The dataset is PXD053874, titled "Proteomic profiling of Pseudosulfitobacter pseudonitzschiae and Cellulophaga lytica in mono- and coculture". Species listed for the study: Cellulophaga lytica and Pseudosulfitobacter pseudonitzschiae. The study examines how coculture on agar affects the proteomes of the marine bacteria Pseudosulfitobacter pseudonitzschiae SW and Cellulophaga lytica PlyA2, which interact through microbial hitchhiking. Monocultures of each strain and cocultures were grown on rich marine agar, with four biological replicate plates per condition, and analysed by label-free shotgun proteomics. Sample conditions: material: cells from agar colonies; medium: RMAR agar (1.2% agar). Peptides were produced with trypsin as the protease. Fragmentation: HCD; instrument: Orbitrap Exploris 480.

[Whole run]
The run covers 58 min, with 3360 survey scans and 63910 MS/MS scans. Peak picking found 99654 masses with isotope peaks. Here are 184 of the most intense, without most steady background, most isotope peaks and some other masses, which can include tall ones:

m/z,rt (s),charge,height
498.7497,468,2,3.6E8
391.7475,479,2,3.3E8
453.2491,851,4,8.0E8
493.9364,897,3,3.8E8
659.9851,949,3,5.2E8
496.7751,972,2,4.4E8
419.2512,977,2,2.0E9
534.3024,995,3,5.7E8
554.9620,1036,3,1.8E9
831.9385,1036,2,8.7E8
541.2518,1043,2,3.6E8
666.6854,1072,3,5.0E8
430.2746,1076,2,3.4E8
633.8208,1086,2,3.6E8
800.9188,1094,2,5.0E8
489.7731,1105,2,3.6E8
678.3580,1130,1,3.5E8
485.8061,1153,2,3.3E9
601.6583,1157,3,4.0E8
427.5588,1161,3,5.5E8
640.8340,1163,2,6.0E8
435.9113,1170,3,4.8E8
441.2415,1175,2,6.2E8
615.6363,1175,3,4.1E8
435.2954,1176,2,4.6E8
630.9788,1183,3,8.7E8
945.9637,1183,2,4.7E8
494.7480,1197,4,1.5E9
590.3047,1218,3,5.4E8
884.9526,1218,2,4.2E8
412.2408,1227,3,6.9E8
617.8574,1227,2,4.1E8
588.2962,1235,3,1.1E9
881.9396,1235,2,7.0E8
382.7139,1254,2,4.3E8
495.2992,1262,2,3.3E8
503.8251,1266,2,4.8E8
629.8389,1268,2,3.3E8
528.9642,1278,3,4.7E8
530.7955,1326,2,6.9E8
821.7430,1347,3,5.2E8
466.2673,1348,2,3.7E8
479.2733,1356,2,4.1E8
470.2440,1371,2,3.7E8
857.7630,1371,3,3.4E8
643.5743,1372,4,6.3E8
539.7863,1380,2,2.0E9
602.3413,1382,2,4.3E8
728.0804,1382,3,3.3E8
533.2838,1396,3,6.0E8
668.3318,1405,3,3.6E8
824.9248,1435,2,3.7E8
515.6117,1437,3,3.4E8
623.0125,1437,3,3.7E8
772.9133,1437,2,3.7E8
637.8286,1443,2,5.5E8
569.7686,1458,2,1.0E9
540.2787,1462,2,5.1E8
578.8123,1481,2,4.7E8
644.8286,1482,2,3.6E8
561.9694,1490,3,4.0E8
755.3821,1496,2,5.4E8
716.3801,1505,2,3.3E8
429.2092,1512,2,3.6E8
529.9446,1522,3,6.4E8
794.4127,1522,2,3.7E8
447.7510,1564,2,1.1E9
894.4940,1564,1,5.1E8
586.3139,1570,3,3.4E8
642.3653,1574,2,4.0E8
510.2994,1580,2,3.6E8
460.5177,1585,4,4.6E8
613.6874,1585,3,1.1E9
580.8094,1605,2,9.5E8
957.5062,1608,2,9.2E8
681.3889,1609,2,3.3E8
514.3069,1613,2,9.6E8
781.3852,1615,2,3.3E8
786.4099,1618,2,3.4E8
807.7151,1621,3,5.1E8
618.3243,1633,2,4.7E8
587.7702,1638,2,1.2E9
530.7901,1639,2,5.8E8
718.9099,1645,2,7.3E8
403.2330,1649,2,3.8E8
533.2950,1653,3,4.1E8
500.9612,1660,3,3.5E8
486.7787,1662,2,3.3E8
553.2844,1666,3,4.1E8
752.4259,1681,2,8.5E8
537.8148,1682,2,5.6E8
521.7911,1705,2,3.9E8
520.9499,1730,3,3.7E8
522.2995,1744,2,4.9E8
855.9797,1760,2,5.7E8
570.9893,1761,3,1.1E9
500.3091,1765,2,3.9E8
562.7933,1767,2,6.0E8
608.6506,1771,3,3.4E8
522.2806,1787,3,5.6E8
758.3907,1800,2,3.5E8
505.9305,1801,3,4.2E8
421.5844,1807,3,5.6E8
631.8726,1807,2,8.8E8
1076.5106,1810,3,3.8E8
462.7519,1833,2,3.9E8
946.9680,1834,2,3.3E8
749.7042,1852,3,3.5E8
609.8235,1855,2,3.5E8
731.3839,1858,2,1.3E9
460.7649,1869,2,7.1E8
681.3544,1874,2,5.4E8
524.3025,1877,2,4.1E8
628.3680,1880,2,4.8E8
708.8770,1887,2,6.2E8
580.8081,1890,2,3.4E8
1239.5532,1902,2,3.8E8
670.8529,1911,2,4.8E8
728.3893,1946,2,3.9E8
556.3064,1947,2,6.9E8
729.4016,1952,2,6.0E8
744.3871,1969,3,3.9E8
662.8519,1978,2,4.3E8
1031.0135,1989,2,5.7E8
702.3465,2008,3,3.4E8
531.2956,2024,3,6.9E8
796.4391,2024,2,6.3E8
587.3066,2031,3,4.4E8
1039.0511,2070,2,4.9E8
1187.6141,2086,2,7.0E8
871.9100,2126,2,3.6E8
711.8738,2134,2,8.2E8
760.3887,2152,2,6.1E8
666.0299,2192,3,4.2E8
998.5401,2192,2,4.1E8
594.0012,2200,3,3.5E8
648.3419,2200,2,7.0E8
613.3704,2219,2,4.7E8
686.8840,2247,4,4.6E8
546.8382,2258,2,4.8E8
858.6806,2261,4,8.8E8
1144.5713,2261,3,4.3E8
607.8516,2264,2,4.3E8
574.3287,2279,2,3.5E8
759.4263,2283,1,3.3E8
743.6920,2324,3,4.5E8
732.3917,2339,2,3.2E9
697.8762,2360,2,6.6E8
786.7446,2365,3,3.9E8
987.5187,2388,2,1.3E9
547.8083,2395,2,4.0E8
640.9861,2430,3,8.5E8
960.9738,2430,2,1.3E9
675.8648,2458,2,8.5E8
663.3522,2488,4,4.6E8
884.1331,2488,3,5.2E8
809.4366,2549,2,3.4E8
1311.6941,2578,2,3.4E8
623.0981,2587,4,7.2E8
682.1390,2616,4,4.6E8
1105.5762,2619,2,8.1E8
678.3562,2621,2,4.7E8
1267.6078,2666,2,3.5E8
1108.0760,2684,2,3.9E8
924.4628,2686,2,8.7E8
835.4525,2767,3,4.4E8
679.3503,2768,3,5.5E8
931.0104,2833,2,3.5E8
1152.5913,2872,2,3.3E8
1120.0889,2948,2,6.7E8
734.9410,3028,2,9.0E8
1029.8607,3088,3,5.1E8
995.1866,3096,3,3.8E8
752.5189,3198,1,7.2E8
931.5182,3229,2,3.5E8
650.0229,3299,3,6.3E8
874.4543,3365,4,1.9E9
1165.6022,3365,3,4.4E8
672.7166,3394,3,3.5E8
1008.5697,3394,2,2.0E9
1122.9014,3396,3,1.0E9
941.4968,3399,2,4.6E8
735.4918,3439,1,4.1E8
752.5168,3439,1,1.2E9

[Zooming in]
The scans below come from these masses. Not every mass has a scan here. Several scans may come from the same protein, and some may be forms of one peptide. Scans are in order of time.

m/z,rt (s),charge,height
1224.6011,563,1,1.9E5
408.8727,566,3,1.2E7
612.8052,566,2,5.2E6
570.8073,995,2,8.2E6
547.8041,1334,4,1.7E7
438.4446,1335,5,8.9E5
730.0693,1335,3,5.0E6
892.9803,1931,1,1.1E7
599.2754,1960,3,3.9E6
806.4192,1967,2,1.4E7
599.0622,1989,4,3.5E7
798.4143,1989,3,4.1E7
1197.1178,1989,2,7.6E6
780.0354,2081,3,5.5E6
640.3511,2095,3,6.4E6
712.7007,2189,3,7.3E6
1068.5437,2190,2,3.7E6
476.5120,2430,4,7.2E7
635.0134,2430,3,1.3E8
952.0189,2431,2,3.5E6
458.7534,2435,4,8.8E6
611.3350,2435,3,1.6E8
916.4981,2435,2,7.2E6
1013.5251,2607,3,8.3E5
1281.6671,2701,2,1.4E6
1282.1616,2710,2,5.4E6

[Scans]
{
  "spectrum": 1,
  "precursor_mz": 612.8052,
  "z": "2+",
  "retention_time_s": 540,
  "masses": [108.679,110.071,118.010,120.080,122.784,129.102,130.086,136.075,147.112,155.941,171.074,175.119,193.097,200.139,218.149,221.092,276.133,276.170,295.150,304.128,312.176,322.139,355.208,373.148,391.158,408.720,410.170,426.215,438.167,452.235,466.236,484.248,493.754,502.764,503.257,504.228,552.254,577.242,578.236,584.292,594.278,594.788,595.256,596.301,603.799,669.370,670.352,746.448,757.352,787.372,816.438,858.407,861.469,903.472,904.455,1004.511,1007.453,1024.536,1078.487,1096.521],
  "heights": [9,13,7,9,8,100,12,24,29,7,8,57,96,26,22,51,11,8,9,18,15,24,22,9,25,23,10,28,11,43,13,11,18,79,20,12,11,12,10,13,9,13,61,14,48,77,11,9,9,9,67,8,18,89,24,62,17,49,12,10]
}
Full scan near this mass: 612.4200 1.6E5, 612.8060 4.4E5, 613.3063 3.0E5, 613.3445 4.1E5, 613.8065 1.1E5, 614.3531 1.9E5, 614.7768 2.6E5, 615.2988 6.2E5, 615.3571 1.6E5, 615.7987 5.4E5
Peptide matches:
* GYTSFGKEHAK (99%)
Assignments: y1 at 147.112; y2 at 218.149; y3 at 355.208; y4 at 484.248; y6 at 669.370; y7 at 816.438; y7++ at 408.720; y8 at 903.472; y8++ at 452.235; y9 at 1004.511; y9++ at 502.764; y10++ at 584.292; b2 at 221.092; b3 at 322.139; b9 at 1007.453; b9++ at 504.228; b10 at 1078.487; y1-H2O at 129.102; y1-NH3 at 130.086; y2-H2O at 200.139; y4-H2O at 466.236; y9-H2O++ at 493.754; b3-H2O at 304.128; b4-H2O at 391.158; b6-H2O at 595.256; a2 at 193.097; parent-H2O++ at 603.799; immonium H at 110.071; immonium F at 120.080; immonium Y at 136.075

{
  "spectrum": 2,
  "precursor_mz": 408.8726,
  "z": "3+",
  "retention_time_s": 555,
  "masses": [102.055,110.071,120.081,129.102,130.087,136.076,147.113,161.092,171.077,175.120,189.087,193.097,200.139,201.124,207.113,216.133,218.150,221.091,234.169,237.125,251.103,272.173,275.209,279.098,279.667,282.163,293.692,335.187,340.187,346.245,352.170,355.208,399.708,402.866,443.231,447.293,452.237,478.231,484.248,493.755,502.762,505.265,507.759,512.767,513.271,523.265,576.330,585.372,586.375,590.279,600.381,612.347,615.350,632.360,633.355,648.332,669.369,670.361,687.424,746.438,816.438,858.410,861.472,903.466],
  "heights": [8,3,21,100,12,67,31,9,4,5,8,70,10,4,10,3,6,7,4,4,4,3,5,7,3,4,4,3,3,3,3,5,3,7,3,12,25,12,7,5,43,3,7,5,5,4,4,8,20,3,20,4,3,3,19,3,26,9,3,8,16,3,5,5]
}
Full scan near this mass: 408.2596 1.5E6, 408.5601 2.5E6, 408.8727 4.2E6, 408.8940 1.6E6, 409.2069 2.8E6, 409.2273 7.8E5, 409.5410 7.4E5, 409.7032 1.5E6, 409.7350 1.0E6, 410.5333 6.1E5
Same neutral mass as scan 1, at another charge and at about the same time. Shared peaks include scan 1's y2, y3, y4, y6, y7, y8, y8++ and y9++.
Peptide matches:
* GYTSFGKEHAK (99%)
Assignments: y1 at 147.113; y2 at 218.150; y3 at 355.208; y4 at 484.248; y5 at 612.347; y6 at 669.369; y6++ at 335.187; y7 at 816.438; y8 at 903.466; y8++ at 452.237; y9++ at 502.762; b2 at 221.091; y1-H2O at 129.102; y1-NH3 at 130.087; y2-NH3 at 201.124; y8-H2O++ at 443.231; y9-H2O++ at 493.755; a2 at 193.097; parent-H2O+++ at 402.866; int(TS-CO) at 161.092; int(TS-H2O) at 171.077; int(TS) at 189.087; immonium E at 102.055; immonium H at 110.071; immonium F at 120.081; immonium Y at 136.076
Probably mixed in: AKYDIGETAKK/3 at m/z 408.56, with b2 at 200.139; y2 at 275.209; y3 at 346.245; y4 at 447.293; b4 at 478.231; y5 at 576.330; y6 at 633.355; b6 at 648.332; y7 at 746.438; y8 at 861.472

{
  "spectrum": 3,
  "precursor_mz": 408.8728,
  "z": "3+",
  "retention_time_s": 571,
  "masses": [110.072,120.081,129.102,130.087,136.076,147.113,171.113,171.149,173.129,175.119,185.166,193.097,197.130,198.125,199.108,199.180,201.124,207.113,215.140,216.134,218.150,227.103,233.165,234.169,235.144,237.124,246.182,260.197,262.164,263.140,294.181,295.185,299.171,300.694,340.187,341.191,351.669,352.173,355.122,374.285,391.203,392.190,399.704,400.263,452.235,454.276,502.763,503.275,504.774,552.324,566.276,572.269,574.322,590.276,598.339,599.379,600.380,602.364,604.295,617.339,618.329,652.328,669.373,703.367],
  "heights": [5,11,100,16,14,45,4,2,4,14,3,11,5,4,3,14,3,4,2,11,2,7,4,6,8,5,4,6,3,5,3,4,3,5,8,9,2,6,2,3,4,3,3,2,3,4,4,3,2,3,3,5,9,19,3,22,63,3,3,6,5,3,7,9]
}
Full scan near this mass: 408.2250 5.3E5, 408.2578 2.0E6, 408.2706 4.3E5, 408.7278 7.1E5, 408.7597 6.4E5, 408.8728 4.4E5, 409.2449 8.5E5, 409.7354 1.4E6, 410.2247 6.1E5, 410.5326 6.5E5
Same precursor as scan 2 and at about the same time. The peaks in common include that scan's y1, y2, y6, y8++ and y9++.
Peptide matches:
* GYTSFGKEHAK (95%)
Assignments: y1 at 147.113; y2 at 218.150; y6 at 669.373; y8++ at 452.235; y9++ at 502.763; y1-H2O at 129.102; y1-NH3 at 130.087; y2-NH3 at 201.124; a2 at 193.097; immonium H at 110.072; immonium F at 120.081; immonium Y at 136.076

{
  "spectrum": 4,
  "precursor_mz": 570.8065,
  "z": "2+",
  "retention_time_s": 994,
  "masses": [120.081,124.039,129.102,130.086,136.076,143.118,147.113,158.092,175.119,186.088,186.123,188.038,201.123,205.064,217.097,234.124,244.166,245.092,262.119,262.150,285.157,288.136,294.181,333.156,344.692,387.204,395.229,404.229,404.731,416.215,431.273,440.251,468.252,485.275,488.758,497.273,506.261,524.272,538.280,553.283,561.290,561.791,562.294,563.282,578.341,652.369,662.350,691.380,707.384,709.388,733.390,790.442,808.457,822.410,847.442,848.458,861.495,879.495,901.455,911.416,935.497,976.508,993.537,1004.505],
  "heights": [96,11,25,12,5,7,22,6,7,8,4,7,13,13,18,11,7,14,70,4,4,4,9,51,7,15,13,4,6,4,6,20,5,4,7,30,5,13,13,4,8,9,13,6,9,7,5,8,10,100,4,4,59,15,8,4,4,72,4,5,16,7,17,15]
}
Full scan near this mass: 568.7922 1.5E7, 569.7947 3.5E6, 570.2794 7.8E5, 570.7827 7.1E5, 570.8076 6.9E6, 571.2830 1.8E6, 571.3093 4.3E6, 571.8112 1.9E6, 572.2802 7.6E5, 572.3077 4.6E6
Peptide matches:
* FNAVGKETFK (99%)
Assignments: y1 at 147.113; y2 at 294.181; y3 at 395.229; y4 at 524.272; y5 at 652.369; y6 at 709.388; y7 at 808.457; y7++ at 404.731; y8 at 879.495; y8++ at 440.251; y9 at 993.537; y9++ at 497.273; b2 at 262.119; b3 at 333.156; y1-H2O at 129.102; y1-NH3 at 130.086; y4-H2O at 506.261; y6-H2O at 691.380; y7-H2O at 790.442; y9-NH3++ at 488.758; b2-NH3 at 245.092; a2 at 234.124; parent-NH3++ at 562.294; int(NA-CO) at 158.092; int(NA) at 186.088; int(GK) at 186.123; int(NAV) at 285.157; int(GKET) at 416.215; immonium F at 120.081

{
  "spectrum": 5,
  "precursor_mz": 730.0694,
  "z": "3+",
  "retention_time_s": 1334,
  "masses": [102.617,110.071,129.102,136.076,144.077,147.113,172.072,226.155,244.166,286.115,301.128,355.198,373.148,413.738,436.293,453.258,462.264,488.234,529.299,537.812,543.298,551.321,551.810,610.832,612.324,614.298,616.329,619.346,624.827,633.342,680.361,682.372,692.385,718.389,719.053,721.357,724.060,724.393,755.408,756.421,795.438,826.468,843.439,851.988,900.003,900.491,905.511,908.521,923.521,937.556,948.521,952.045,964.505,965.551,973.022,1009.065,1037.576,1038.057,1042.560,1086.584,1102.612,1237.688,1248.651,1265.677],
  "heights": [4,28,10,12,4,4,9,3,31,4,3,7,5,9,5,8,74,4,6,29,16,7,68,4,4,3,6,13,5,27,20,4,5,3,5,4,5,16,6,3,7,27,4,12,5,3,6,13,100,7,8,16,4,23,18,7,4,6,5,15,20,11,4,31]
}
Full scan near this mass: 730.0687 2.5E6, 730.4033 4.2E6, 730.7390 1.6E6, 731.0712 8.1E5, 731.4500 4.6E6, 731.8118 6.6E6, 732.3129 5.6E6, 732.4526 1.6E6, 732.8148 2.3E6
Peptide matches:
* NGNSILRPIHYPPIKDEPK (99%)
Assignments: y1 at 147.113; y2 at 244.166; y4 at 488.234; y5 at 616.329; y7 at 826.468; y7++ at 413.738; y8 at 923.521; y8++ at 462.264; y9 at 1086.584; y10++ at 612.324; y13++ at 795.438; y14++ at 851.988; y15++ at 908.521; y16++ at 952.045; y17++ at 1009.065; y18++ at 1037.576; b2 at 172.072; b3 at 286.115; b4 at 373.148; b9 at 965.551; b10 at 1102.612; b10++ at 551.810; b11 at 1265.677; b11++ at 633.342; b17++ at 973.022; y1-H2O at 129.102; y2-H2O at 226.155; y3-H2O at 355.198; y8-H2O at 905.511; y8-H2O++ at 453.258; b9-NH3 at 948.521; b10-NH3++ at 543.298; b11-NH3 at 1248.651; b11-NH3++ at 624.827; b17-NH3++ at 964.505; a2 at 144.077; a9 at 937.556; a11 at 1237.688; parent-H2O+++ at 724.060; parent-NH3+++ at 724.393; int(HY) at 301.128; int(PPIK) at 436.293; int(PPIKD) at 551.321; int(PPIKDE) at 680.361; immonium H at 110.071; immonium Y at 136.076

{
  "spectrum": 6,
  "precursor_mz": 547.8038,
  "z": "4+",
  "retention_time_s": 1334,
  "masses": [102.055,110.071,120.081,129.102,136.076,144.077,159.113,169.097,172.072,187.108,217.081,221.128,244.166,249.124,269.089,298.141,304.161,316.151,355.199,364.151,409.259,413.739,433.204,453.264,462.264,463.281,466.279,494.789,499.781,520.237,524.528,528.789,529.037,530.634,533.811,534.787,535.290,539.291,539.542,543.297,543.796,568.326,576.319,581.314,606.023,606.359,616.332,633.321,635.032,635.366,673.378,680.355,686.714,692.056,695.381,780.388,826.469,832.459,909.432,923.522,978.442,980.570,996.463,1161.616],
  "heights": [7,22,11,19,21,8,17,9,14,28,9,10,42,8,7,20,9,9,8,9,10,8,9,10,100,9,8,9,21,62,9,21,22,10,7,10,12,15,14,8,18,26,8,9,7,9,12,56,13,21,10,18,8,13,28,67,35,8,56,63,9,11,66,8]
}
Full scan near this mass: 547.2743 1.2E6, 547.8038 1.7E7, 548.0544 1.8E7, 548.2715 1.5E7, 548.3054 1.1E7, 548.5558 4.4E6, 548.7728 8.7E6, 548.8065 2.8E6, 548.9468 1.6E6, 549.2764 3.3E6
Same neutral mass as scan 5, in a different charge state and at about the same time. Recurring here: scan 5's b2, y2, y5, y7, y7++, y8 and y8++.
Peptide matches:
* NGNSILRPIHYPPIKDEPK (99%)
Assignments: y2 at 244.166; y3++ at 187.108; y5 at 616.332; y7 at 826.469; y7++ at 413.739; y8 at 923.522; y8++ at 462.264; y9++ at 543.796; y13+++ at 530.634; y14+++ at 568.326; y15+++ at 606.023; y16+++ at 635.032; y18+++ at 692.056; b2 at 172.072; y1-H2O at 129.102; y3-H2O at 355.199; y8-H2O++ at 453.264; y9-H2O++ at 534.787; b3-NH3 at 269.089; a2 at 144.077; parent-H2O++++ at 543.297; immonium E at 102.055; immonium H at 110.071; immonium Y at 136.076; y9-H2O++ 13C at 535.290; y15+++ 13C at 606.359; y16+++ 13C at 635.366
Probably mixed in: VSEFLSEER/2 at m/z 548.27, with y2 at 304.161; b3 at 316.151; y3 at 433.204; y4 at 520.237; y5 at 633.321; y6 at 780.388; y7 at 909.432; y8 at 996.463

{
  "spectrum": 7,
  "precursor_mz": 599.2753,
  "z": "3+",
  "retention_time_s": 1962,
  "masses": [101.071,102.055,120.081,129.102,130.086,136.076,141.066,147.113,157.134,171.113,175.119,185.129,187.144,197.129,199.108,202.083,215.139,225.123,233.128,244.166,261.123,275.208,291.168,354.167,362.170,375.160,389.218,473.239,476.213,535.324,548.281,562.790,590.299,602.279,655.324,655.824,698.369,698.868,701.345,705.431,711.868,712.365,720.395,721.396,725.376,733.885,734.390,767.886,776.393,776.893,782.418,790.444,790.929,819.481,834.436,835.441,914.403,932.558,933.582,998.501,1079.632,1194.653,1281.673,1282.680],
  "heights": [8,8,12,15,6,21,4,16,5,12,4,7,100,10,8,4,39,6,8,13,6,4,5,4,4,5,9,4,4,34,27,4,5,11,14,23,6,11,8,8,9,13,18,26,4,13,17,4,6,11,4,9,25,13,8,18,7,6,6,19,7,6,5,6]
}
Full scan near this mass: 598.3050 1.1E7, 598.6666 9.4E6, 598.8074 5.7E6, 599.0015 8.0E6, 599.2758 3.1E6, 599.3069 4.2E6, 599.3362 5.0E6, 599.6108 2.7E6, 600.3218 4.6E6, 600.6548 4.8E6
Peptide matches:
* EFWHFGQYVENDPK (90%)
Assignments: y1 at 147.113; y2 at 244.166; y4 at 473.239; y5 at 602.279; y6 at 701.345; y1-H2O at 129.102; y1-NH3 at 130.086; b7-H2O at 914.403; a1 at 102.055; immonium Q at 101.071; immonium F at 120.081; immonium Y at 136.076
Probably mixed in: TIIANSDFLNGLPYKK/3 at m/z 598.67, with b2 at 215.139; y2 at 275.208; y4 at 535.324; y6 at 705.431; y8 at 932.558; y9 at 1079.632; y10 at 1194.653

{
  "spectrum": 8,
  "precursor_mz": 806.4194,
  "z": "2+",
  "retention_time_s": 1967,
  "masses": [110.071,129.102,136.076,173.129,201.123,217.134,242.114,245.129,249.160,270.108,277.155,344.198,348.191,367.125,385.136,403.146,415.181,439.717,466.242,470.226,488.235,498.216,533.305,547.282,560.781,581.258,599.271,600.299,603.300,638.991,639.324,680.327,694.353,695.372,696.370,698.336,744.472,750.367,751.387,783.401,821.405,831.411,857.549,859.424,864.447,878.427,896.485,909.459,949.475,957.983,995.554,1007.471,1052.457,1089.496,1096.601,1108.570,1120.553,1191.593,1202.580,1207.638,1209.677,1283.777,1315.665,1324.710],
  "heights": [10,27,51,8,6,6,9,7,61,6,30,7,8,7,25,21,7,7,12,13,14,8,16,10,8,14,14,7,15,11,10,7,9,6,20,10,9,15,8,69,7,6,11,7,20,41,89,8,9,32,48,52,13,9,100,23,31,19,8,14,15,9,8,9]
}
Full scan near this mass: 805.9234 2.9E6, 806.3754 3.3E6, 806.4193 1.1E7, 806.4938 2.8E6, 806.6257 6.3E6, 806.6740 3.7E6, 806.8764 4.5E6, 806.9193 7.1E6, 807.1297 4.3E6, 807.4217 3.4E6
Peptide matches:
* EGTDITVLSYGSTLR (99%)
Assignments: y5 at 533.305; y6 at 696.370; y7 at 783.401; y8 at 896.485; y9 at 995.554; y10 at 1096.601; y11 at 1209.677; y12 at 1324.710; b4 at 403.146; b3-H2O at 270.108; b4-H2O at 385.136; b5-H2O at 498.216; b6-H2O at 599.271; b7-H2O at 698.336; int(TV-CO) at 173.129; int(TV) at 201.123; immonium Y at 136.076

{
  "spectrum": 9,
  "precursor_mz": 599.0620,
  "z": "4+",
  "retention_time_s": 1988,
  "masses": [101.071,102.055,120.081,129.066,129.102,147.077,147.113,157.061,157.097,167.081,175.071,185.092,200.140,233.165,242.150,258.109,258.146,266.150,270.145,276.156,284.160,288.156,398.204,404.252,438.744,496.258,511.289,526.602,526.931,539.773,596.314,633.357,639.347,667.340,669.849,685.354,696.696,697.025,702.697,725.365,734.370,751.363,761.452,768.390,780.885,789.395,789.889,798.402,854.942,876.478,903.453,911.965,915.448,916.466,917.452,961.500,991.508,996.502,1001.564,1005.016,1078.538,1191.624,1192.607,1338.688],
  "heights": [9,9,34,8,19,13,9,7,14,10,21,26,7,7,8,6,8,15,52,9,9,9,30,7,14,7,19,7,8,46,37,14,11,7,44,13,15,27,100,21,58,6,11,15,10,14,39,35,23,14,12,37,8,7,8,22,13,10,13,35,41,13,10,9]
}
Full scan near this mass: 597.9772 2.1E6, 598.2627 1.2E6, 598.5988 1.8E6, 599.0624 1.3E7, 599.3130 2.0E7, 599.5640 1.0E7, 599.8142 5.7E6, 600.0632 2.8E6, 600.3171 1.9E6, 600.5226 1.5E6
Peptide matches:
* SSIPSVNLQEFLSDDKTQKEK (99%)
Assignments: y1 at 147.113; y2 at 276.156; y3 at 404.252; y5 at 633.357; y6 at 761.452; y7 at 876.478; y7++ at 438.744; y8 at 991.508; y8++ at 496.258; y9 at 1078.538; y9++ at 539.773; y10 at 1191.624; y10++ at 596.314; y11 at 1338.688; y11++ at 669.849; y12++ at 734.370; y13++ at 798.402; y14++ at 854.942; y15++ at 911.965; y16++ at 961.500; y17++ at 1005.016; y18+++ at 702.697; b2 at 175.071; b3 at 288.156; b7 at 685.354; y1-H2O at 129.102; y2-H2O at 258.146; y12-H2O++ at 725.365; y13-H2O++ at 789.395; y13-NH3++ at 789.889; y15-NH3++ at 903.453; y17-NH3++ at 996.502; b2-H2O at 157.061; b3-H2O at 270.145; b7-H2O at 667.340; a2 at 147.077; int(PS-CO) at 157.097; int(PS-H2O) at 167.081; int(PS) at 185.092; int(LQ) at 242.150; int(QE) at 258.109; int(PSV-H2O) at 266.150; int(PSV) at 284.160; int(PSVN) at 398.204; int(PSVNL) at 511.289; int(PSVNLQ) at 639.347; immonium Q at 101.071; immonium E at 102.055; immonium F at 120.081

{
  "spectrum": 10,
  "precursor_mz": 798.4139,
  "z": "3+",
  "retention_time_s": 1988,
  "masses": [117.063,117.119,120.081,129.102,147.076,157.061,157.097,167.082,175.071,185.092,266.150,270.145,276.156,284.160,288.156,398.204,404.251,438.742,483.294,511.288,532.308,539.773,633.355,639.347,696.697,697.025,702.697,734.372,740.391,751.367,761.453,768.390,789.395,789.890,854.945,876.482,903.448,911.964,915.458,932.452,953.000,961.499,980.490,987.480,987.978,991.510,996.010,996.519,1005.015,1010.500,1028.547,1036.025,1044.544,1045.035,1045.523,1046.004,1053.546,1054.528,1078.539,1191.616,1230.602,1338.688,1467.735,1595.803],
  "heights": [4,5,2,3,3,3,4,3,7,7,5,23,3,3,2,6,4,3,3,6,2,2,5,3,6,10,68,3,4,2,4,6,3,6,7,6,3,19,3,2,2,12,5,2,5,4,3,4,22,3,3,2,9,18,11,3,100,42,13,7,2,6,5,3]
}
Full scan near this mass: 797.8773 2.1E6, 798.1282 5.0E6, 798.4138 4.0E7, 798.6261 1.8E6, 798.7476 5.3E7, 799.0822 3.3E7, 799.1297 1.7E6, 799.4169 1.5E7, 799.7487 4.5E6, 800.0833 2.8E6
The same neutral mass as scan 9, in a different charge state and at about the same time. Shared peaks include scan 9's y10, y11, y12++, y14++, y15++, y16++, y17++ and y18+++.
Peptide matches:
* SSIPSVNLQEFLSDDKTQKEK (99%)
Assignments: y2 at 276.156; y3 at 404.251; y4 at 532.308; y5 at 633.355; y6 at 761.453; y7 at 876.482; y7++ at 438.742; y8 at 991.510; y9 at 1078.539; y9++ at 539.773; y10 at 1191.616; y11 at 1338.688; y12 at 1467.735; y12++ at 734.372; y13 at 1595.803; y14++ at 854.945; y15++ at 911.964; y16++ at 961.499; y17++ at 1005.015; y18++ at 1053.546; y18+++ at 702.697; y19+++ at 740.391; b2 at 175.071; b3 at 288.156; y1-H2O at 129.102; y13-H2O++ at 789.395; y13-NH3++ at 789.890; y15-NH3++ at 903.448; y17-H2O++ at 996.010; y18-H2O++ at 1044.544; y18-NH3++ at 1045.035; b2-H2O at 157.061; b3-H2O at 270.145; a2 at 147.076; int(PS-CO) at 157.097; int(PS-H2O) at 167.082; int(PS) at 185.092; int(PSV-H2O) at 266.150; int(PSV) at 284.160; int(PSVN) at 398.204; int(PSVNL) at 511.288; int(PSVNLQ) at 639.347; immonium F at 120.081; y17-H2O++ 13C at 996.519

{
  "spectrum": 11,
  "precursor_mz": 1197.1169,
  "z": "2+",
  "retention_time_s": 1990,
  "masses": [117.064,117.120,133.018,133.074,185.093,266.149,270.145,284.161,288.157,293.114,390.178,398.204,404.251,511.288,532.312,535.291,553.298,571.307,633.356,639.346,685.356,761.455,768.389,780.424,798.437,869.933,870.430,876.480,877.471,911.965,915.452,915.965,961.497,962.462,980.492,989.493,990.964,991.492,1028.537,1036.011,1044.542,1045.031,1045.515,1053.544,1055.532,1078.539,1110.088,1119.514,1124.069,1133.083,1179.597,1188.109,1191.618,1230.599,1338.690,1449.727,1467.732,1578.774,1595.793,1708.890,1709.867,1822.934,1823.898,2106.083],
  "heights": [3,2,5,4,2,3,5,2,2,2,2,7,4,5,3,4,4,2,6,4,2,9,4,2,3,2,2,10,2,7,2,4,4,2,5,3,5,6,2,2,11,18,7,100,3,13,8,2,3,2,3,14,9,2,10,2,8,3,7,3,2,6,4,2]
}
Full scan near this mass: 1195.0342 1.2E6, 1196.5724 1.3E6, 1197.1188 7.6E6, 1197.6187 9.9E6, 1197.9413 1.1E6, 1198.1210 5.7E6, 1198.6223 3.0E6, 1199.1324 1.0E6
Same neutral mass as scan 9, at another charge and at about the same time. The peaks in common include scan 9's y6, y7, y8, y9, y10, y11, y15++ and y16++.
Peptide matches:
* SSIPSVNLQEFLSDDKTQKEK (99%)
Assignments: y3 at 404.251; y4 at 532.312; y5 at 633.356; y6 at 761.455; y7 at 876.480; y8 at 991.492; y9 at 1078.539; y10 at 1191.618; y11 at 1338.690; y12 at 1467.732; y13 at 1595.793; y14 at 1708.890; y15 at 1822.934; y15++ at 911.965; y16++ at 961.497; y18 at 2106.083; y18++ at 1053.544; y19++ at 1110.088; b3 at 288.157; b6 at 571.307; b7 at 685.356; b8 at 798.437; b10 at 1055.532; b20++ at 1124.069; y12-H2O at 1449.727; y13-NH3 at 1578.774; y18-H2O++ at 1044.542; y18-NH3++ at 1045.031; b3-H2O at 270.145; b6-H2O at 553.298; b8-H2O at 780.424; parent-H2O++ at 1188.109; int(PS) at 185.093; int(PSV-H2O) at 266.149; int(PSV) at 284.161; int(PSVN) at 398.204; int(PSVNL) at 511.288; int(PSVNLQ) at 639.346

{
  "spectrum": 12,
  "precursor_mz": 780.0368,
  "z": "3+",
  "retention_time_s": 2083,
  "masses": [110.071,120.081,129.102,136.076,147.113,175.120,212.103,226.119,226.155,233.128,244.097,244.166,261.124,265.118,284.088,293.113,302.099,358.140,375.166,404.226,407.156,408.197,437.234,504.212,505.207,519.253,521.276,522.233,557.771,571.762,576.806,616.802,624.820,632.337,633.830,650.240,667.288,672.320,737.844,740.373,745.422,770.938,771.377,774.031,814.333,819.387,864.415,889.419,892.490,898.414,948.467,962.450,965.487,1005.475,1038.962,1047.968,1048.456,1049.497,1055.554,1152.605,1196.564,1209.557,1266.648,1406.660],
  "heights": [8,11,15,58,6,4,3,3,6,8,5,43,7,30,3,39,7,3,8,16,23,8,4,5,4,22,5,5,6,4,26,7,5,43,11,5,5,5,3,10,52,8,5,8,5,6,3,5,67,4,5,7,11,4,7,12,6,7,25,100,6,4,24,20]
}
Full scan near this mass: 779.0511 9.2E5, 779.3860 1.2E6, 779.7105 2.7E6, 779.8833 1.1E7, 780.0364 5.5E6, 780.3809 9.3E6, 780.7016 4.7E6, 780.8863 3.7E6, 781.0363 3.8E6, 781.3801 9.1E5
Peptide matches:
* EGDLKEFWHFGQYVENDPK (90%)
Assignments: y1 at 147.113; y2 at 244.166; y7 at 864.415; y9 at 1049.497; y10 at 1196.564; y14++ at 898.414; y15++ at 962.450; b3 at 302.099; b6 at 672.320; b7 at 819.387; b8 at 1005.475; b9++ at 571.762; b12++ at 737.844; b17++ at 1047.968; y1-H2O at 129.102; y2-H2O at 226.155; y14-H2O++ at 889.419; b3-H2O at 284.088; b17-H2O++ at 1038.962; parent-H2O+++ at 774.031; immonium H at 110.071; immonium F at 120.081; immonium Y at 136.076

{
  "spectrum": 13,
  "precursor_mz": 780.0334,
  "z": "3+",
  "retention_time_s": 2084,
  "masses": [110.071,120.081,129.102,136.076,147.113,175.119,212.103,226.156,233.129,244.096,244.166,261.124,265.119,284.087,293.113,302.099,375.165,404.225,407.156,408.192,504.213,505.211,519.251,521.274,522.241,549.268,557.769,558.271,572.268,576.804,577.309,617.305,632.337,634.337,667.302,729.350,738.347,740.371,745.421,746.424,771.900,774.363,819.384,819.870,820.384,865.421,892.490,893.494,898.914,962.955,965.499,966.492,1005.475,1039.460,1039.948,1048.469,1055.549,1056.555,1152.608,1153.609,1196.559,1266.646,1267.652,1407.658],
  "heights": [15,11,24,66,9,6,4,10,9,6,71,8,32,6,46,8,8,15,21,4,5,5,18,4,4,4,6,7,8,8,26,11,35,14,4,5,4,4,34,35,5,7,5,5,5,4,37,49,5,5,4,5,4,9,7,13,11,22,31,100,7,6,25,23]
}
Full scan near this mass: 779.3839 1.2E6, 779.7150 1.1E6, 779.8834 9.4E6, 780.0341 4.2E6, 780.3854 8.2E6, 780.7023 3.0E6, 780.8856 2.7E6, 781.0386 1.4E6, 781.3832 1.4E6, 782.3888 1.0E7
Same precursor as scan 12 and at about the same time. Shared peaks include scan 12's b3, b7, b8, y1, y2 and y10.
Peptide matches:
* EGDLKEFWHFGQYVENDPK (90%)
Assignments: y1 at 147.113; y2 at 244.166; y10 at 1196.559; y11++ at 667.302; b3 at 302.099; b7 at 819.384; b8 at 1005.475; y1-H2O at 129.102; y2-H2O at 226.156; b3-H2O at 284.087; b17-NH3++ at 1039.460; parent-NH3+++ at 774.363; immonium H at 110.071; immonium F at 120.081; immonium Y at 136.076; b7 13C at 820.384

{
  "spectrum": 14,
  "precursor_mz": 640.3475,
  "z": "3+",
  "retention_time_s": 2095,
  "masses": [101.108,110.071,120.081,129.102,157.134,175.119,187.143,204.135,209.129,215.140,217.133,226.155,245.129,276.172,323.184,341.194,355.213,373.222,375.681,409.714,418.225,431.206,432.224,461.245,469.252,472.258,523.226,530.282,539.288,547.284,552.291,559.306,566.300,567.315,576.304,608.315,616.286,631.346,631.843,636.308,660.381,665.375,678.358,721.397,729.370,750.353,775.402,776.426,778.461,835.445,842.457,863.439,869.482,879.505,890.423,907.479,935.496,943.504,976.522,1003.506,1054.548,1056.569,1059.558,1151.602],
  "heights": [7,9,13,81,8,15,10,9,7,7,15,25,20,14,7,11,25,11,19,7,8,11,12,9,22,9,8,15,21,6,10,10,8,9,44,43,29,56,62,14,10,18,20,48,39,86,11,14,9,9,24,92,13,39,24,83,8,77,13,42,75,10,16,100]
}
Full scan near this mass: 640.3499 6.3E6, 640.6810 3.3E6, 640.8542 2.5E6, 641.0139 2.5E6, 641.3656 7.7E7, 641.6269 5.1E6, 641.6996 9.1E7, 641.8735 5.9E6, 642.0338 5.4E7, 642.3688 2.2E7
Peptide matches:
* AAAHGDINLITLLM[Oxidation]GAHGK (99%)
Assignments: y2 at 204.135; y3 at 341.194; y5 at 469.252; y6 at 616.286; y7 at 729.370; y8 at 842.457; y9 at 943.504; y9++ at 472.258; b6 at 523.226; b7 at 636.308; b8 at 750.353; b8++ at 375.681; b9 at 863.439; b9++ at 432.224; b10 at 976.522; b11++ at 539.288; y1-H2O at 129.102; y3-H2O at 323.184; y6-CH4SO at 552.291; y7-CH4SO at 665.375; y8-CH4SO at 778.461; y9-CH4SO at 879.505; b11-H2O at 1059.558; b11-H2O++ at 530.282; a7 at 608.315; a9 at 835.445; immonium K at 101.108; immonium H at 110.071

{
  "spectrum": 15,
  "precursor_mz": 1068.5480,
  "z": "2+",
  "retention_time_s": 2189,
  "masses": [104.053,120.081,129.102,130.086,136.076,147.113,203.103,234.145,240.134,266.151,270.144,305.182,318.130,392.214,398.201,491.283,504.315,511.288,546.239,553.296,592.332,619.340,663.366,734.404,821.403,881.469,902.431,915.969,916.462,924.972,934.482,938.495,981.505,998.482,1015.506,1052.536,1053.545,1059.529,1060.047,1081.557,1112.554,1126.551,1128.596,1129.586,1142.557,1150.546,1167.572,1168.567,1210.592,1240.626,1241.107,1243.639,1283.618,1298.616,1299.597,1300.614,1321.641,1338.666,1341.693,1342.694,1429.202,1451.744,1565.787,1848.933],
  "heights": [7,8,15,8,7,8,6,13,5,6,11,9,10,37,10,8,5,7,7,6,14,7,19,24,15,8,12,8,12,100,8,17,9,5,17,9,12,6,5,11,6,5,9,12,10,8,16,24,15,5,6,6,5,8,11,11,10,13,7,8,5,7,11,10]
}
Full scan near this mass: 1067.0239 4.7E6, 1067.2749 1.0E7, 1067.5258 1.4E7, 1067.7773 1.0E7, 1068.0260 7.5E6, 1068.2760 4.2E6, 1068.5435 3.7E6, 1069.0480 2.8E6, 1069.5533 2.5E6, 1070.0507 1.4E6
Compared with scan 9, the neutral mass is about 257.14 Da lighter. Recurring here: scan 9's y1. Moved by the same mass: scan 9's y6 to 504.315 (y4 here), y7 to 619.340 (y5 here), y9 to 821.403 (y7 here), y10 to 934.482 (y8 here), y11 to 1081.557 (y9 here).
Peptide matches:
* SSIPSVNLQEFLSDDKTQK (99%)
Assignments: y1 at 147.113; y4 at 504.315; y5 at 619.340; y7 at 821.403; y8 at 934.482; y9 at 1081.557; y10 at 1210.592; y11 at 1338.666; y12 at 1451.744; y13 at 1565.787; y16 at 1848.933; y16++ at 924.972; y17++ at 981.505; y1-H2O at 129.102; y1-NH3 at 130.086; y8-H2O at 916.462; y11-NH3 at 1321.641; y16-H2O++ at 915.969; b3-H2O at 270.144; b6-H2O at 553.296; parent-H2O++ at 1059.529; parent-NH3++ at 1060.047; int(PSVN) at 398.201; int(PSVNL) at 511.288; immonium F at 120.081

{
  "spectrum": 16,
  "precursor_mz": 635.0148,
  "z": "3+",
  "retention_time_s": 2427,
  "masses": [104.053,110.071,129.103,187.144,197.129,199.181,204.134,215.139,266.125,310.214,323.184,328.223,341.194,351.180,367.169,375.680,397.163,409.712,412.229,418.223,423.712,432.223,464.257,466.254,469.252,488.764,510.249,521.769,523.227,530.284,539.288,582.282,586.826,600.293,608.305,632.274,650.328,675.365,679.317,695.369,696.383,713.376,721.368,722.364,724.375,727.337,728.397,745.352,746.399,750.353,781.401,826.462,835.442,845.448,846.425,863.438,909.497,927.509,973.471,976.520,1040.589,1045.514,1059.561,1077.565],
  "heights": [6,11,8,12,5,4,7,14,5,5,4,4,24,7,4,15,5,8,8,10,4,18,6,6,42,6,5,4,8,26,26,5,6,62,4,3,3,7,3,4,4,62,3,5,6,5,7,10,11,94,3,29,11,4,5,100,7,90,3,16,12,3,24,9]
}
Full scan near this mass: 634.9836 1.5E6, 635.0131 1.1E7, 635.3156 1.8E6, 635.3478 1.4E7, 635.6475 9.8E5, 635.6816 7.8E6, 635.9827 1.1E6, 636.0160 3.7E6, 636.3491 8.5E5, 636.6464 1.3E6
Against scan 14, the neutral mass is about 16.00 Da lighter. The peaks in common include scan 14's b8++, b9, b9++, b10, b11++, y2, y3 and y5. Shifted by that mass, divided by the ion's charge: scan 14's y6 to 600.293, y7 to 713.376, y8 to 826.462, y9 to 927.509, y9++ to 464.257.
Peptide matches:
* AAAHGDINLITLLMGAHGK (99%)
Assignments: y2 at 204.134; y3 at 341.194; y4 at 412.229; y5 at 469.252; y6 at 600.293; y7 at 713.376; y8 at 826.462; y9 at 927.509; y9++ at 464.257; y10 at 1040.589; b4 at 351.180; b6 at 523.227; b8 at 750.353; b8++ at 375.680; b9 at 863.438; b9++ at 432.223; b10 at 976.520; b10++ at 488.764; b11 at 1077.565; b11++ at 539.288; b15++ at 746.399; y1-H2O at 129.103; y3-H2O at 323.184; y9-H2O at 909.497; b8-NH3++ at 367.169; b9-NH3++ at 423.712; b11-H2O at 1059.561; b11-H2O++ at 530.284; b12-H2O++ at 586.826; a9 at 835.442; int(IT-CO) at 187.144; int(IT-H2O) at 197.129; int(IT) at 215.139; int(AHG) at 266.125; int(LIT-H2O) at 310.214; int(LIT) at 328.223; int(MGAH) at 397.163; immonium M at 104.053; immonium H at 110.071

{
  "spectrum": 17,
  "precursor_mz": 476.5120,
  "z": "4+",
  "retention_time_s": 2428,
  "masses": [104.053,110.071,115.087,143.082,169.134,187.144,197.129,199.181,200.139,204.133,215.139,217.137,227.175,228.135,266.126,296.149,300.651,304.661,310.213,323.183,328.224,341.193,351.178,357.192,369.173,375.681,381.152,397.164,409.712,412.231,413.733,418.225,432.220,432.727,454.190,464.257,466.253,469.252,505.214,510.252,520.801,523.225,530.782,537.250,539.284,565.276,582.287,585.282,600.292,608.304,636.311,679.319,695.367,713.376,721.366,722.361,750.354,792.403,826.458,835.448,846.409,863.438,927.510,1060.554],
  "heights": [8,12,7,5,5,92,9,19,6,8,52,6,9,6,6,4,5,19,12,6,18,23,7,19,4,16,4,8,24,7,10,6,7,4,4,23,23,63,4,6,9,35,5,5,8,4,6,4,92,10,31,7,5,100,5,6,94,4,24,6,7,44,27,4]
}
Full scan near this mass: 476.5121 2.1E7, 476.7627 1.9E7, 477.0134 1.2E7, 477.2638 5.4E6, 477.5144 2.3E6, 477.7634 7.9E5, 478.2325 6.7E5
The same neutral mass as scan 16, in a different charge state and at about the same time. Recurring here: scan 16's y3, y4, y5, y6, y7, y8, y9 and y9++.
Peptide matches:
* AAAHGDINLITLLMGAHGK (99%)
Assignments: y2 at 204.133; y3 at 341.193; y4 at 412.231; y5 at 469.252; y6 at 600.292; y6++ at 300.651; y7 at 713.376; y7++ at 357.192; y8 at 826.458; y8++ at 413.733; y9 at 927.510; y9++ at 464.257; y10++ at 520.801; b2 at 143.082; b4 at 351.178; b6 at 523.225; b7 at 636.311; b8 at 750.354; b8++ at 375.681; b9 at 863.438; b9++ at 432.220; b11++ at 539.284; y3-H2O at 323.183; b6-H2O at 505.214; b9-NH3 at 846.409; a2 at 115.087; a8 at 722.361; a9 at 835.448; int(IT-CO) at 187.144; int(IT-H2O) at 197.129; int(LI-CO) at 199.181; int(IN-CO) at 200.139; int(IT) at 215.139; int(LI) at 227.175; int(IN) at 228.135; int(AHG) at 266.126; int(LIT-H2O) at 310.213; int(LIT) at 328.224; int(AHGD) at 381.152; int(MGAH) at 397.164; immonium M at 104.053; immonium H at 110.071

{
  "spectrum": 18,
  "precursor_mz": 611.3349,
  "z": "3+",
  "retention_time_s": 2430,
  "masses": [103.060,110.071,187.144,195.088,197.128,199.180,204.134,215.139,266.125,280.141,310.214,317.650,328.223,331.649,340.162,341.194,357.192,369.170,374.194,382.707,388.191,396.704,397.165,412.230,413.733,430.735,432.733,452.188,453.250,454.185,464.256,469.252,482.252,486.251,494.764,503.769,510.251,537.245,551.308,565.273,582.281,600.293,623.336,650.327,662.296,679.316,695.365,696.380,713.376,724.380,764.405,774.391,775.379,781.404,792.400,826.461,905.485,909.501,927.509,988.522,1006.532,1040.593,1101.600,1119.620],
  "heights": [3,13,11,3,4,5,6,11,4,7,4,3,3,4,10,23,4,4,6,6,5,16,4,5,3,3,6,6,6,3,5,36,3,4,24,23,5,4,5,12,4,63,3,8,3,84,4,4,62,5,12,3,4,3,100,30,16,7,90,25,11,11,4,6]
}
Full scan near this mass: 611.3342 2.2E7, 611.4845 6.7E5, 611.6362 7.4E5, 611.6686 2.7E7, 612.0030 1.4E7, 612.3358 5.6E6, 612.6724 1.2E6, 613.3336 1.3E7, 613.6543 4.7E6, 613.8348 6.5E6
Relative to scan 17, the neutral mass is about 71.04 Da lighter. Recurring here: scan 17's y5, y6, y7, y7++, y8, y8++, y9 and y9++. Shifted by that mass, divided by the ion's charge: that scan's b4 to 280.141 (b3 here), b6 to 452.188 (b5 here), b7 to 565.273 (b6 here), b8 to 679.316 (b7 here), b8++ to 340.162 (b7++ here).
Peptide matches:
* AAHGDINLITLLMGAHGK (99%)
Assignments: y2 at 204.134; y3 at 341.194; y4 at 412.230; y5 at 469.252; y6 at 600.293; y7 at 713.376; y7++ at 357.192; y8 at 826.461; y8++ at 413.733; y9 at 927.509; y9++ at 464.256; y10 at 1040.593; b3 at 280.141; b5 at 452.188; b6 at 565.273; b7 at 679.316; b7++ at 340.162; b8 at 792.400; b8++ at 396.704; b9 at 905.485; b9++ at 453.250; b10 at 1006.532; b10++ at 503.769; b11 at 1119.620; y9-H2O at 909.501; b7-NH3 at 662.296; b7-NH3++ at 331.649; b8-H2O at 774.391; b8-NH3 at 775.379; b8-NH3++ at 388.191; b10-H2O at 988.522; b10-H2O++ at 494.764; b11-H2O at 1101.600; b11-H2O++ at 551.308; a8 at 764.405; int(IT-CO) at 187.144; int(HG) at 195.088; int(IT-H2O) at 197.128; int(IT) at 215.139; int(AHG) at 266.125; int(LIT-H2O) at 310.214; int(LIT) at 328.223; int(MGAH) at 397.165; immonium H at 110.071

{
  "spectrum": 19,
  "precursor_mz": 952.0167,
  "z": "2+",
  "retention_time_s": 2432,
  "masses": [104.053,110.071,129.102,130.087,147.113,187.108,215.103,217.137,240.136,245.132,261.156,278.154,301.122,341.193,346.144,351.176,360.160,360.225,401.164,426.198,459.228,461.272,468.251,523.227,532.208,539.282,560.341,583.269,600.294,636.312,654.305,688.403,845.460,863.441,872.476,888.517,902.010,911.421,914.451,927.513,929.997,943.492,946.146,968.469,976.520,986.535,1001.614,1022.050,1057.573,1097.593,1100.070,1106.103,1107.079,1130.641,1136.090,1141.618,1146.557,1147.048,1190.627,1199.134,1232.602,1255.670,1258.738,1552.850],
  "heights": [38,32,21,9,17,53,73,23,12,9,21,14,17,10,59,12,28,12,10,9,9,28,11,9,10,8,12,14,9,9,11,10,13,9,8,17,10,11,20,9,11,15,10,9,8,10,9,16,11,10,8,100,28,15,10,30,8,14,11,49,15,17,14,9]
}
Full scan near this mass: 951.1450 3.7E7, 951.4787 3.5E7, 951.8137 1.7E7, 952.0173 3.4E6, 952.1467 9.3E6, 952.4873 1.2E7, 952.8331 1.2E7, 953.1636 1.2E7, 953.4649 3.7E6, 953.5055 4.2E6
Same neutral mass as scan 17, at another charge and at about the same time. The peaks in common include that scan's b4, b6, b7, b9, b11++, y3, y6 and y9.
Peptide matches:
* AAAHGDINLITLLMGAHGK (99%)
Assignments: y1 at 147.113; y3 at 341.193; y6 at 600.294; y9 at 927.513; y15 at 1552.850; y16++ at 845.460; b4 at 351.176; b6 at 523.227; b7 at 636.312; b9 at 863.441; b10 at 976.520; b11++ at 539.282; y1-H2O at 129.102; y1-NH3 at 130.087; y2-NH3 at 187.108; y6-NH3 at 583.269; y17-NH3++ at 872.476; parent-NH3++ at 943.492; immonium M at 104.053; immonium H at 110.071

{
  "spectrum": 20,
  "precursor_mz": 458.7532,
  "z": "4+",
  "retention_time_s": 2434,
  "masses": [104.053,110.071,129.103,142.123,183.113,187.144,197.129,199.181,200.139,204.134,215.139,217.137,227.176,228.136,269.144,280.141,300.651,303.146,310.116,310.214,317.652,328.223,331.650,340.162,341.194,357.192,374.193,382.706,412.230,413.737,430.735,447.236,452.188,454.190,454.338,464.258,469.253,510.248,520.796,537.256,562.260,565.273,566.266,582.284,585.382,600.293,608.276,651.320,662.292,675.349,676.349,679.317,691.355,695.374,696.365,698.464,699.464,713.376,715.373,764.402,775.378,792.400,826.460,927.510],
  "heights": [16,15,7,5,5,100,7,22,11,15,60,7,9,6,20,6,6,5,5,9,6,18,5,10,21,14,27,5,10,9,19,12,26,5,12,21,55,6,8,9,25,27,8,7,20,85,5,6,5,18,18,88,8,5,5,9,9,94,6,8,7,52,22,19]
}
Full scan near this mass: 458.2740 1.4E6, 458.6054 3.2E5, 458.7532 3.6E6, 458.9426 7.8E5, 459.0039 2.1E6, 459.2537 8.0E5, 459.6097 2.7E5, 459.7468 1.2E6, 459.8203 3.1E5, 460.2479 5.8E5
The same neutral mass as scan 18, in a different charge state and at about the same time. Shared peaks include that scan's y5, y6, y7, y7++, y8, y8++, y9 and y9++.
Peptide matches:
* AAHGDINLITLLMGAHGK (99%)
Assignments: y2 at 204.134; y3 at 341.194; y4 at 412.230; y5 at 469.253; y6 at 600.293; y6++ at 300.651; y7 at 713.376; y7++ at 357.192; y8 at 826.460; y8++ at 413.737; y9 at 927.510; y9++ at 464.258; y10++ at 520.796; b3 at 280.141; b5 at 452.188; b6 at 565.273; b7 at 679.317; b7++ at 340.162; b8 at 792.400; y1-H2O at 129.103; b7-NH3 at 662.292; b7-NH3++ at 331.650; b8-NH3 at 775.378; a7 at 651.320; a8 at 764.402; int(IT-CO) at 187.144; int(IT-H2O) at 197.129; int(LI-CO) at 199.181; int(IN-CO) at 200.139; int(IT) at 215.139; int(LI) at 227.176; int(IN) at 228.136; int(HGD) at 310.116; int(LIT-H2O) at 310.214; int(LIT) at 328.223; immonium M at 104.053; immonium H at 110.071

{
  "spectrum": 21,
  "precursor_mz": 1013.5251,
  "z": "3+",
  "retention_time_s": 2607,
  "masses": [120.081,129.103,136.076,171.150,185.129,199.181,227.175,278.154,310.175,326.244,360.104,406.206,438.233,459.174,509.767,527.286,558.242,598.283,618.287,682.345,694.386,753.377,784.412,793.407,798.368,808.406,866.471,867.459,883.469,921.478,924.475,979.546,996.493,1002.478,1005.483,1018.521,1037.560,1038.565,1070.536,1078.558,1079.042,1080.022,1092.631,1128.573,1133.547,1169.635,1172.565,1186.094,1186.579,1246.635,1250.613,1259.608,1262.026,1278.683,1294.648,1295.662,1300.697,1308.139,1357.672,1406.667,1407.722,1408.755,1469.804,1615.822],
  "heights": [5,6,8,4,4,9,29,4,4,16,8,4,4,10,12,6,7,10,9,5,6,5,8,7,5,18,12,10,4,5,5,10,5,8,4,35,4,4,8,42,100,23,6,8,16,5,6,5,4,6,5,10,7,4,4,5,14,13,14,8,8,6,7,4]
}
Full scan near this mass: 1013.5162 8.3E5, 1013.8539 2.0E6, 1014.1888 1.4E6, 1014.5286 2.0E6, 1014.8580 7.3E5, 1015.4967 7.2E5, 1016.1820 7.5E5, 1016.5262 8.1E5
Peptide matches:
* LLVVDEDVPGGCSAYLLQEITEKQGAYK (90%)
Assignments: y2 at 310.175; y4 at 438.233; y6 at 694.386; y8 at 924.475; y11 at 1294.648; y12 at 1407.722; y16++ at 921.478; y20++ at 1078.558; y26++ at 1406.667; b2 at 227.175; b3 at 326.244; b7 at 784.412; b8 at 883.469; b10 at 1037.560; y1-H2O at 129.103; a2 at 199.181; int(DED) at 360.104; int(VDED) at 459.174; immonium Y at 136.076; b10 13C at 1038.565; y11 13C at 1295.662

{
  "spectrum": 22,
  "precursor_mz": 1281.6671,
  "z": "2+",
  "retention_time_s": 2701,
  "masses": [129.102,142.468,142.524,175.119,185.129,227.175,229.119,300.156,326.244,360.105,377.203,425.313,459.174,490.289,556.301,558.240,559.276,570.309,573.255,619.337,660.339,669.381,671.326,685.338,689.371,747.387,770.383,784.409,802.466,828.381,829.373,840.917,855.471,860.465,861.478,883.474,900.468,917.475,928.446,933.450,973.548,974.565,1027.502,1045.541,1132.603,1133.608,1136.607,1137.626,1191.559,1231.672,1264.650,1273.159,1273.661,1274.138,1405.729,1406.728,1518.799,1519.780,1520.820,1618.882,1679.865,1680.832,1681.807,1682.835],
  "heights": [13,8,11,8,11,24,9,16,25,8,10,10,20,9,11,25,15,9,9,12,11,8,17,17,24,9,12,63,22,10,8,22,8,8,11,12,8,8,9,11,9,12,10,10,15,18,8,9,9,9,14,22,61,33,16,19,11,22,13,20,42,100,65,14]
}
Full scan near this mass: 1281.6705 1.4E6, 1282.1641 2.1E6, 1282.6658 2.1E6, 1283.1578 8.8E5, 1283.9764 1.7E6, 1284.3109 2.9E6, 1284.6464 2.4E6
Relative to scan 21, this peptide measures about 476.23 Da lighter. Shared peaks include that scan's b2, b3, b7 and b8.
Peptide matches:
* LLVVDEDVPGGC[+71.0371]SAYLLQEITEK (90%)
Assignments: y3 at 377.203; y4 at 490.289; y5 at 619.337; y6 at 747.387; y7 at 860.465; y8 at 973.548; y9 at 1136.607; b2 at 227.175; b3 at 326.244; b4 at 425.313; b6 at 669.381; b7 at 784.409; b8 at 883.474; y1-H2O at 129.102; int(DED) at 360.105; int(VDED) at 459.174

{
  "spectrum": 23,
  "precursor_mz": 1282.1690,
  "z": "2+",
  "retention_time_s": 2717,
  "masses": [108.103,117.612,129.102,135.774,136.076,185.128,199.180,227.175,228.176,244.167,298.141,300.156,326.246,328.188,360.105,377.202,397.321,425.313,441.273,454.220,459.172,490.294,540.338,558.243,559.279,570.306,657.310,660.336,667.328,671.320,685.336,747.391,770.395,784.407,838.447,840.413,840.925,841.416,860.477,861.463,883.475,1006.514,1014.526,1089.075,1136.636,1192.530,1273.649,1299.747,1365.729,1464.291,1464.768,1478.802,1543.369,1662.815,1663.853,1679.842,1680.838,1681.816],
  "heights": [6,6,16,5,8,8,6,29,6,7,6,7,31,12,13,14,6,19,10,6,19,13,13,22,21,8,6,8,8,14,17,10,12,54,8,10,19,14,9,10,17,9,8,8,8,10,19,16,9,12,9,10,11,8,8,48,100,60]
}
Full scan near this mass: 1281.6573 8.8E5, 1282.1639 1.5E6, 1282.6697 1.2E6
Peptide matches:
* LLVVDEDVPGGC[+71.0371]SAYLLQEITEK picked at isotope +1 (90%)
Assignments: y3 at 377.202; y4 at 490.294; y6 at 747.391; y7 at 860.477; y9 at 1136.636; y15 at 1679.842; y15++ at 840.413; b2 at 227.175; b3 at 326.246; b4 at 425.313; b5 at 540.338; b7 at 784.407; b8 at 883.475; y1-H2O at 129.102; y15-NH3 at 1662.815; a2 at 199.180; a4 at 397.321; int(DED) at 360.105; int(VDED) at 459.172; immonium Y at 136.076; y15 13C at 1680.838

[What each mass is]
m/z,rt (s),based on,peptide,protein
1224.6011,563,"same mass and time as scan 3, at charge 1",GYTSFGKEHAK,2OG-Fe(II) oxygenase (F0RC76)
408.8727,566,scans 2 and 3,GYTSFGKEHAK,2OG-Fe(II) oxygenase (F0RC76)
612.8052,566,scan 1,GYTSFGKEHAK,2OG-Fe(II) oxygenase (F0RC76)
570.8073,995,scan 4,FNAVGKETFK,2OG-Fe(II) oxygenase (F0RC76)
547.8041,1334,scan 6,NGNSILRPIHYPPIKDEPK,2OG-Fe(II) oxygenase (F0RC76)
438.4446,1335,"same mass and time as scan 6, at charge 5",NGNSILRPIHYPPIKDEPK,2OG-Fe(II) oxygenase (F0RC76)
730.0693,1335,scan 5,NGNSILRPIHYPPIKDEPK,2OG-Fe(II) oxygenase (F0RC76)
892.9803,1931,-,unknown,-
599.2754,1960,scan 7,EFWHFGQYVENDPK,2OG-Fe(II) oxygenase (F0RC76)
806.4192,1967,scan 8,EGTDITVLSYGSTLR,3-methyl-2-oxobutanoate dehydrogenase (2-methylpropanoyl-transferring) (F0RB19)
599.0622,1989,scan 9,SSIPSVNLQEFLSDDKTQKEK,2OG-Fe(II) oxygenase (F0RC76)
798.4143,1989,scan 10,SSIPSVNLQEFLSDDKTQKEK,2OG-Fe(II) oxygenase (F0RC76)
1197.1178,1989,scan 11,SSIPSVNLQEFLSDDKTQKEK,2OG-Fe(II) oxygenase (F0RC76)
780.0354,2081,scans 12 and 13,EGDLKEFWHFGQYVENDPK,2OG-Fe(II) oxygenase (F0RC76)
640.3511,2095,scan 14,AAAHGDINLITLLM[Oxidation]GAHGK,2OG-Fe(II) oxygenase (F0RC76)
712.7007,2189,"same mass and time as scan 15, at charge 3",SSIPSVNLQEFLSDDKTQK,2OG-Fe(II) oxygenase (F0RC76)
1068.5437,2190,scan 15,SSIPSVNLQEFLSDDKTQK,2OG-Fe(II) oxygenase (F0RC76)
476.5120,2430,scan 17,AAAHGDINLITLLMGAHGK,2OG-Fe(II) oxygenase (F0RC76)
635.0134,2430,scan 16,AAAHGDINLITLLMGAHGK,2OG-Fe(II) oxygenase (F0RC76)
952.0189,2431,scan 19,AAAHGDINLITLLMGAHGK,2OG-Fe(II) oxygenase (F0RC76)
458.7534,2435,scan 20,AAHGDINLITLLMGAHGK,2OG-Fe(II) oxygenase (F0RC76)
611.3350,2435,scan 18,AAHGDINLITLLMGAHGK,2OG-Fe(II) oxygenase (F0RC76)
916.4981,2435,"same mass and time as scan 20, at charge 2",AAHGDINLITLLMGAHGK,2OG-Fe(II) oxygenase (F0RC76)
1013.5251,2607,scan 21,LLVVDEDVPGGCSAYLLQEITEKQGAYK,3-methyl-2-oxobutanoate dehydrogenase (2-methylpropanoyl-transferring) (F0RB19)
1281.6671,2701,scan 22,LLVVDEDVPGGC[+71.0371]SAYLLQEITEK,3-methyl-2-oxobutanoate dehydrogenase (2-methylpropanoyl-transferring) (F0RB19)
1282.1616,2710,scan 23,LLVVDEDVPGGC[+71.0371]SAYLLQEITEK picked at isotope +1,3-methyl-2-oxobutanoate dehydrogenase (2-methylpropanoyl-transferring) (F0RB19)

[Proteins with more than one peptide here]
- Scans 1, 2, 3, 4, 5, 6, 7, 9, 10, 11, 12, 13, 14, 15, 16, 17, 18, 19 and 20: 9 peptides of 2OG-Fe(II) oxygenase (Celly_2923, F0RC76). These scans cover residues 2-22, 80-90, 94-112, 129-138, 168-186 and 191-209 of its 316 residues.
- Scans 8, 21, 22 and 23: 3 peptides of 3-methyl-2-oxobutanoate dehydrogenase (2-methylpropanoyl-transferring) (Celly_2779, F0RB19). These scans cover residues 666-680 and 723-750 of its 803 residues.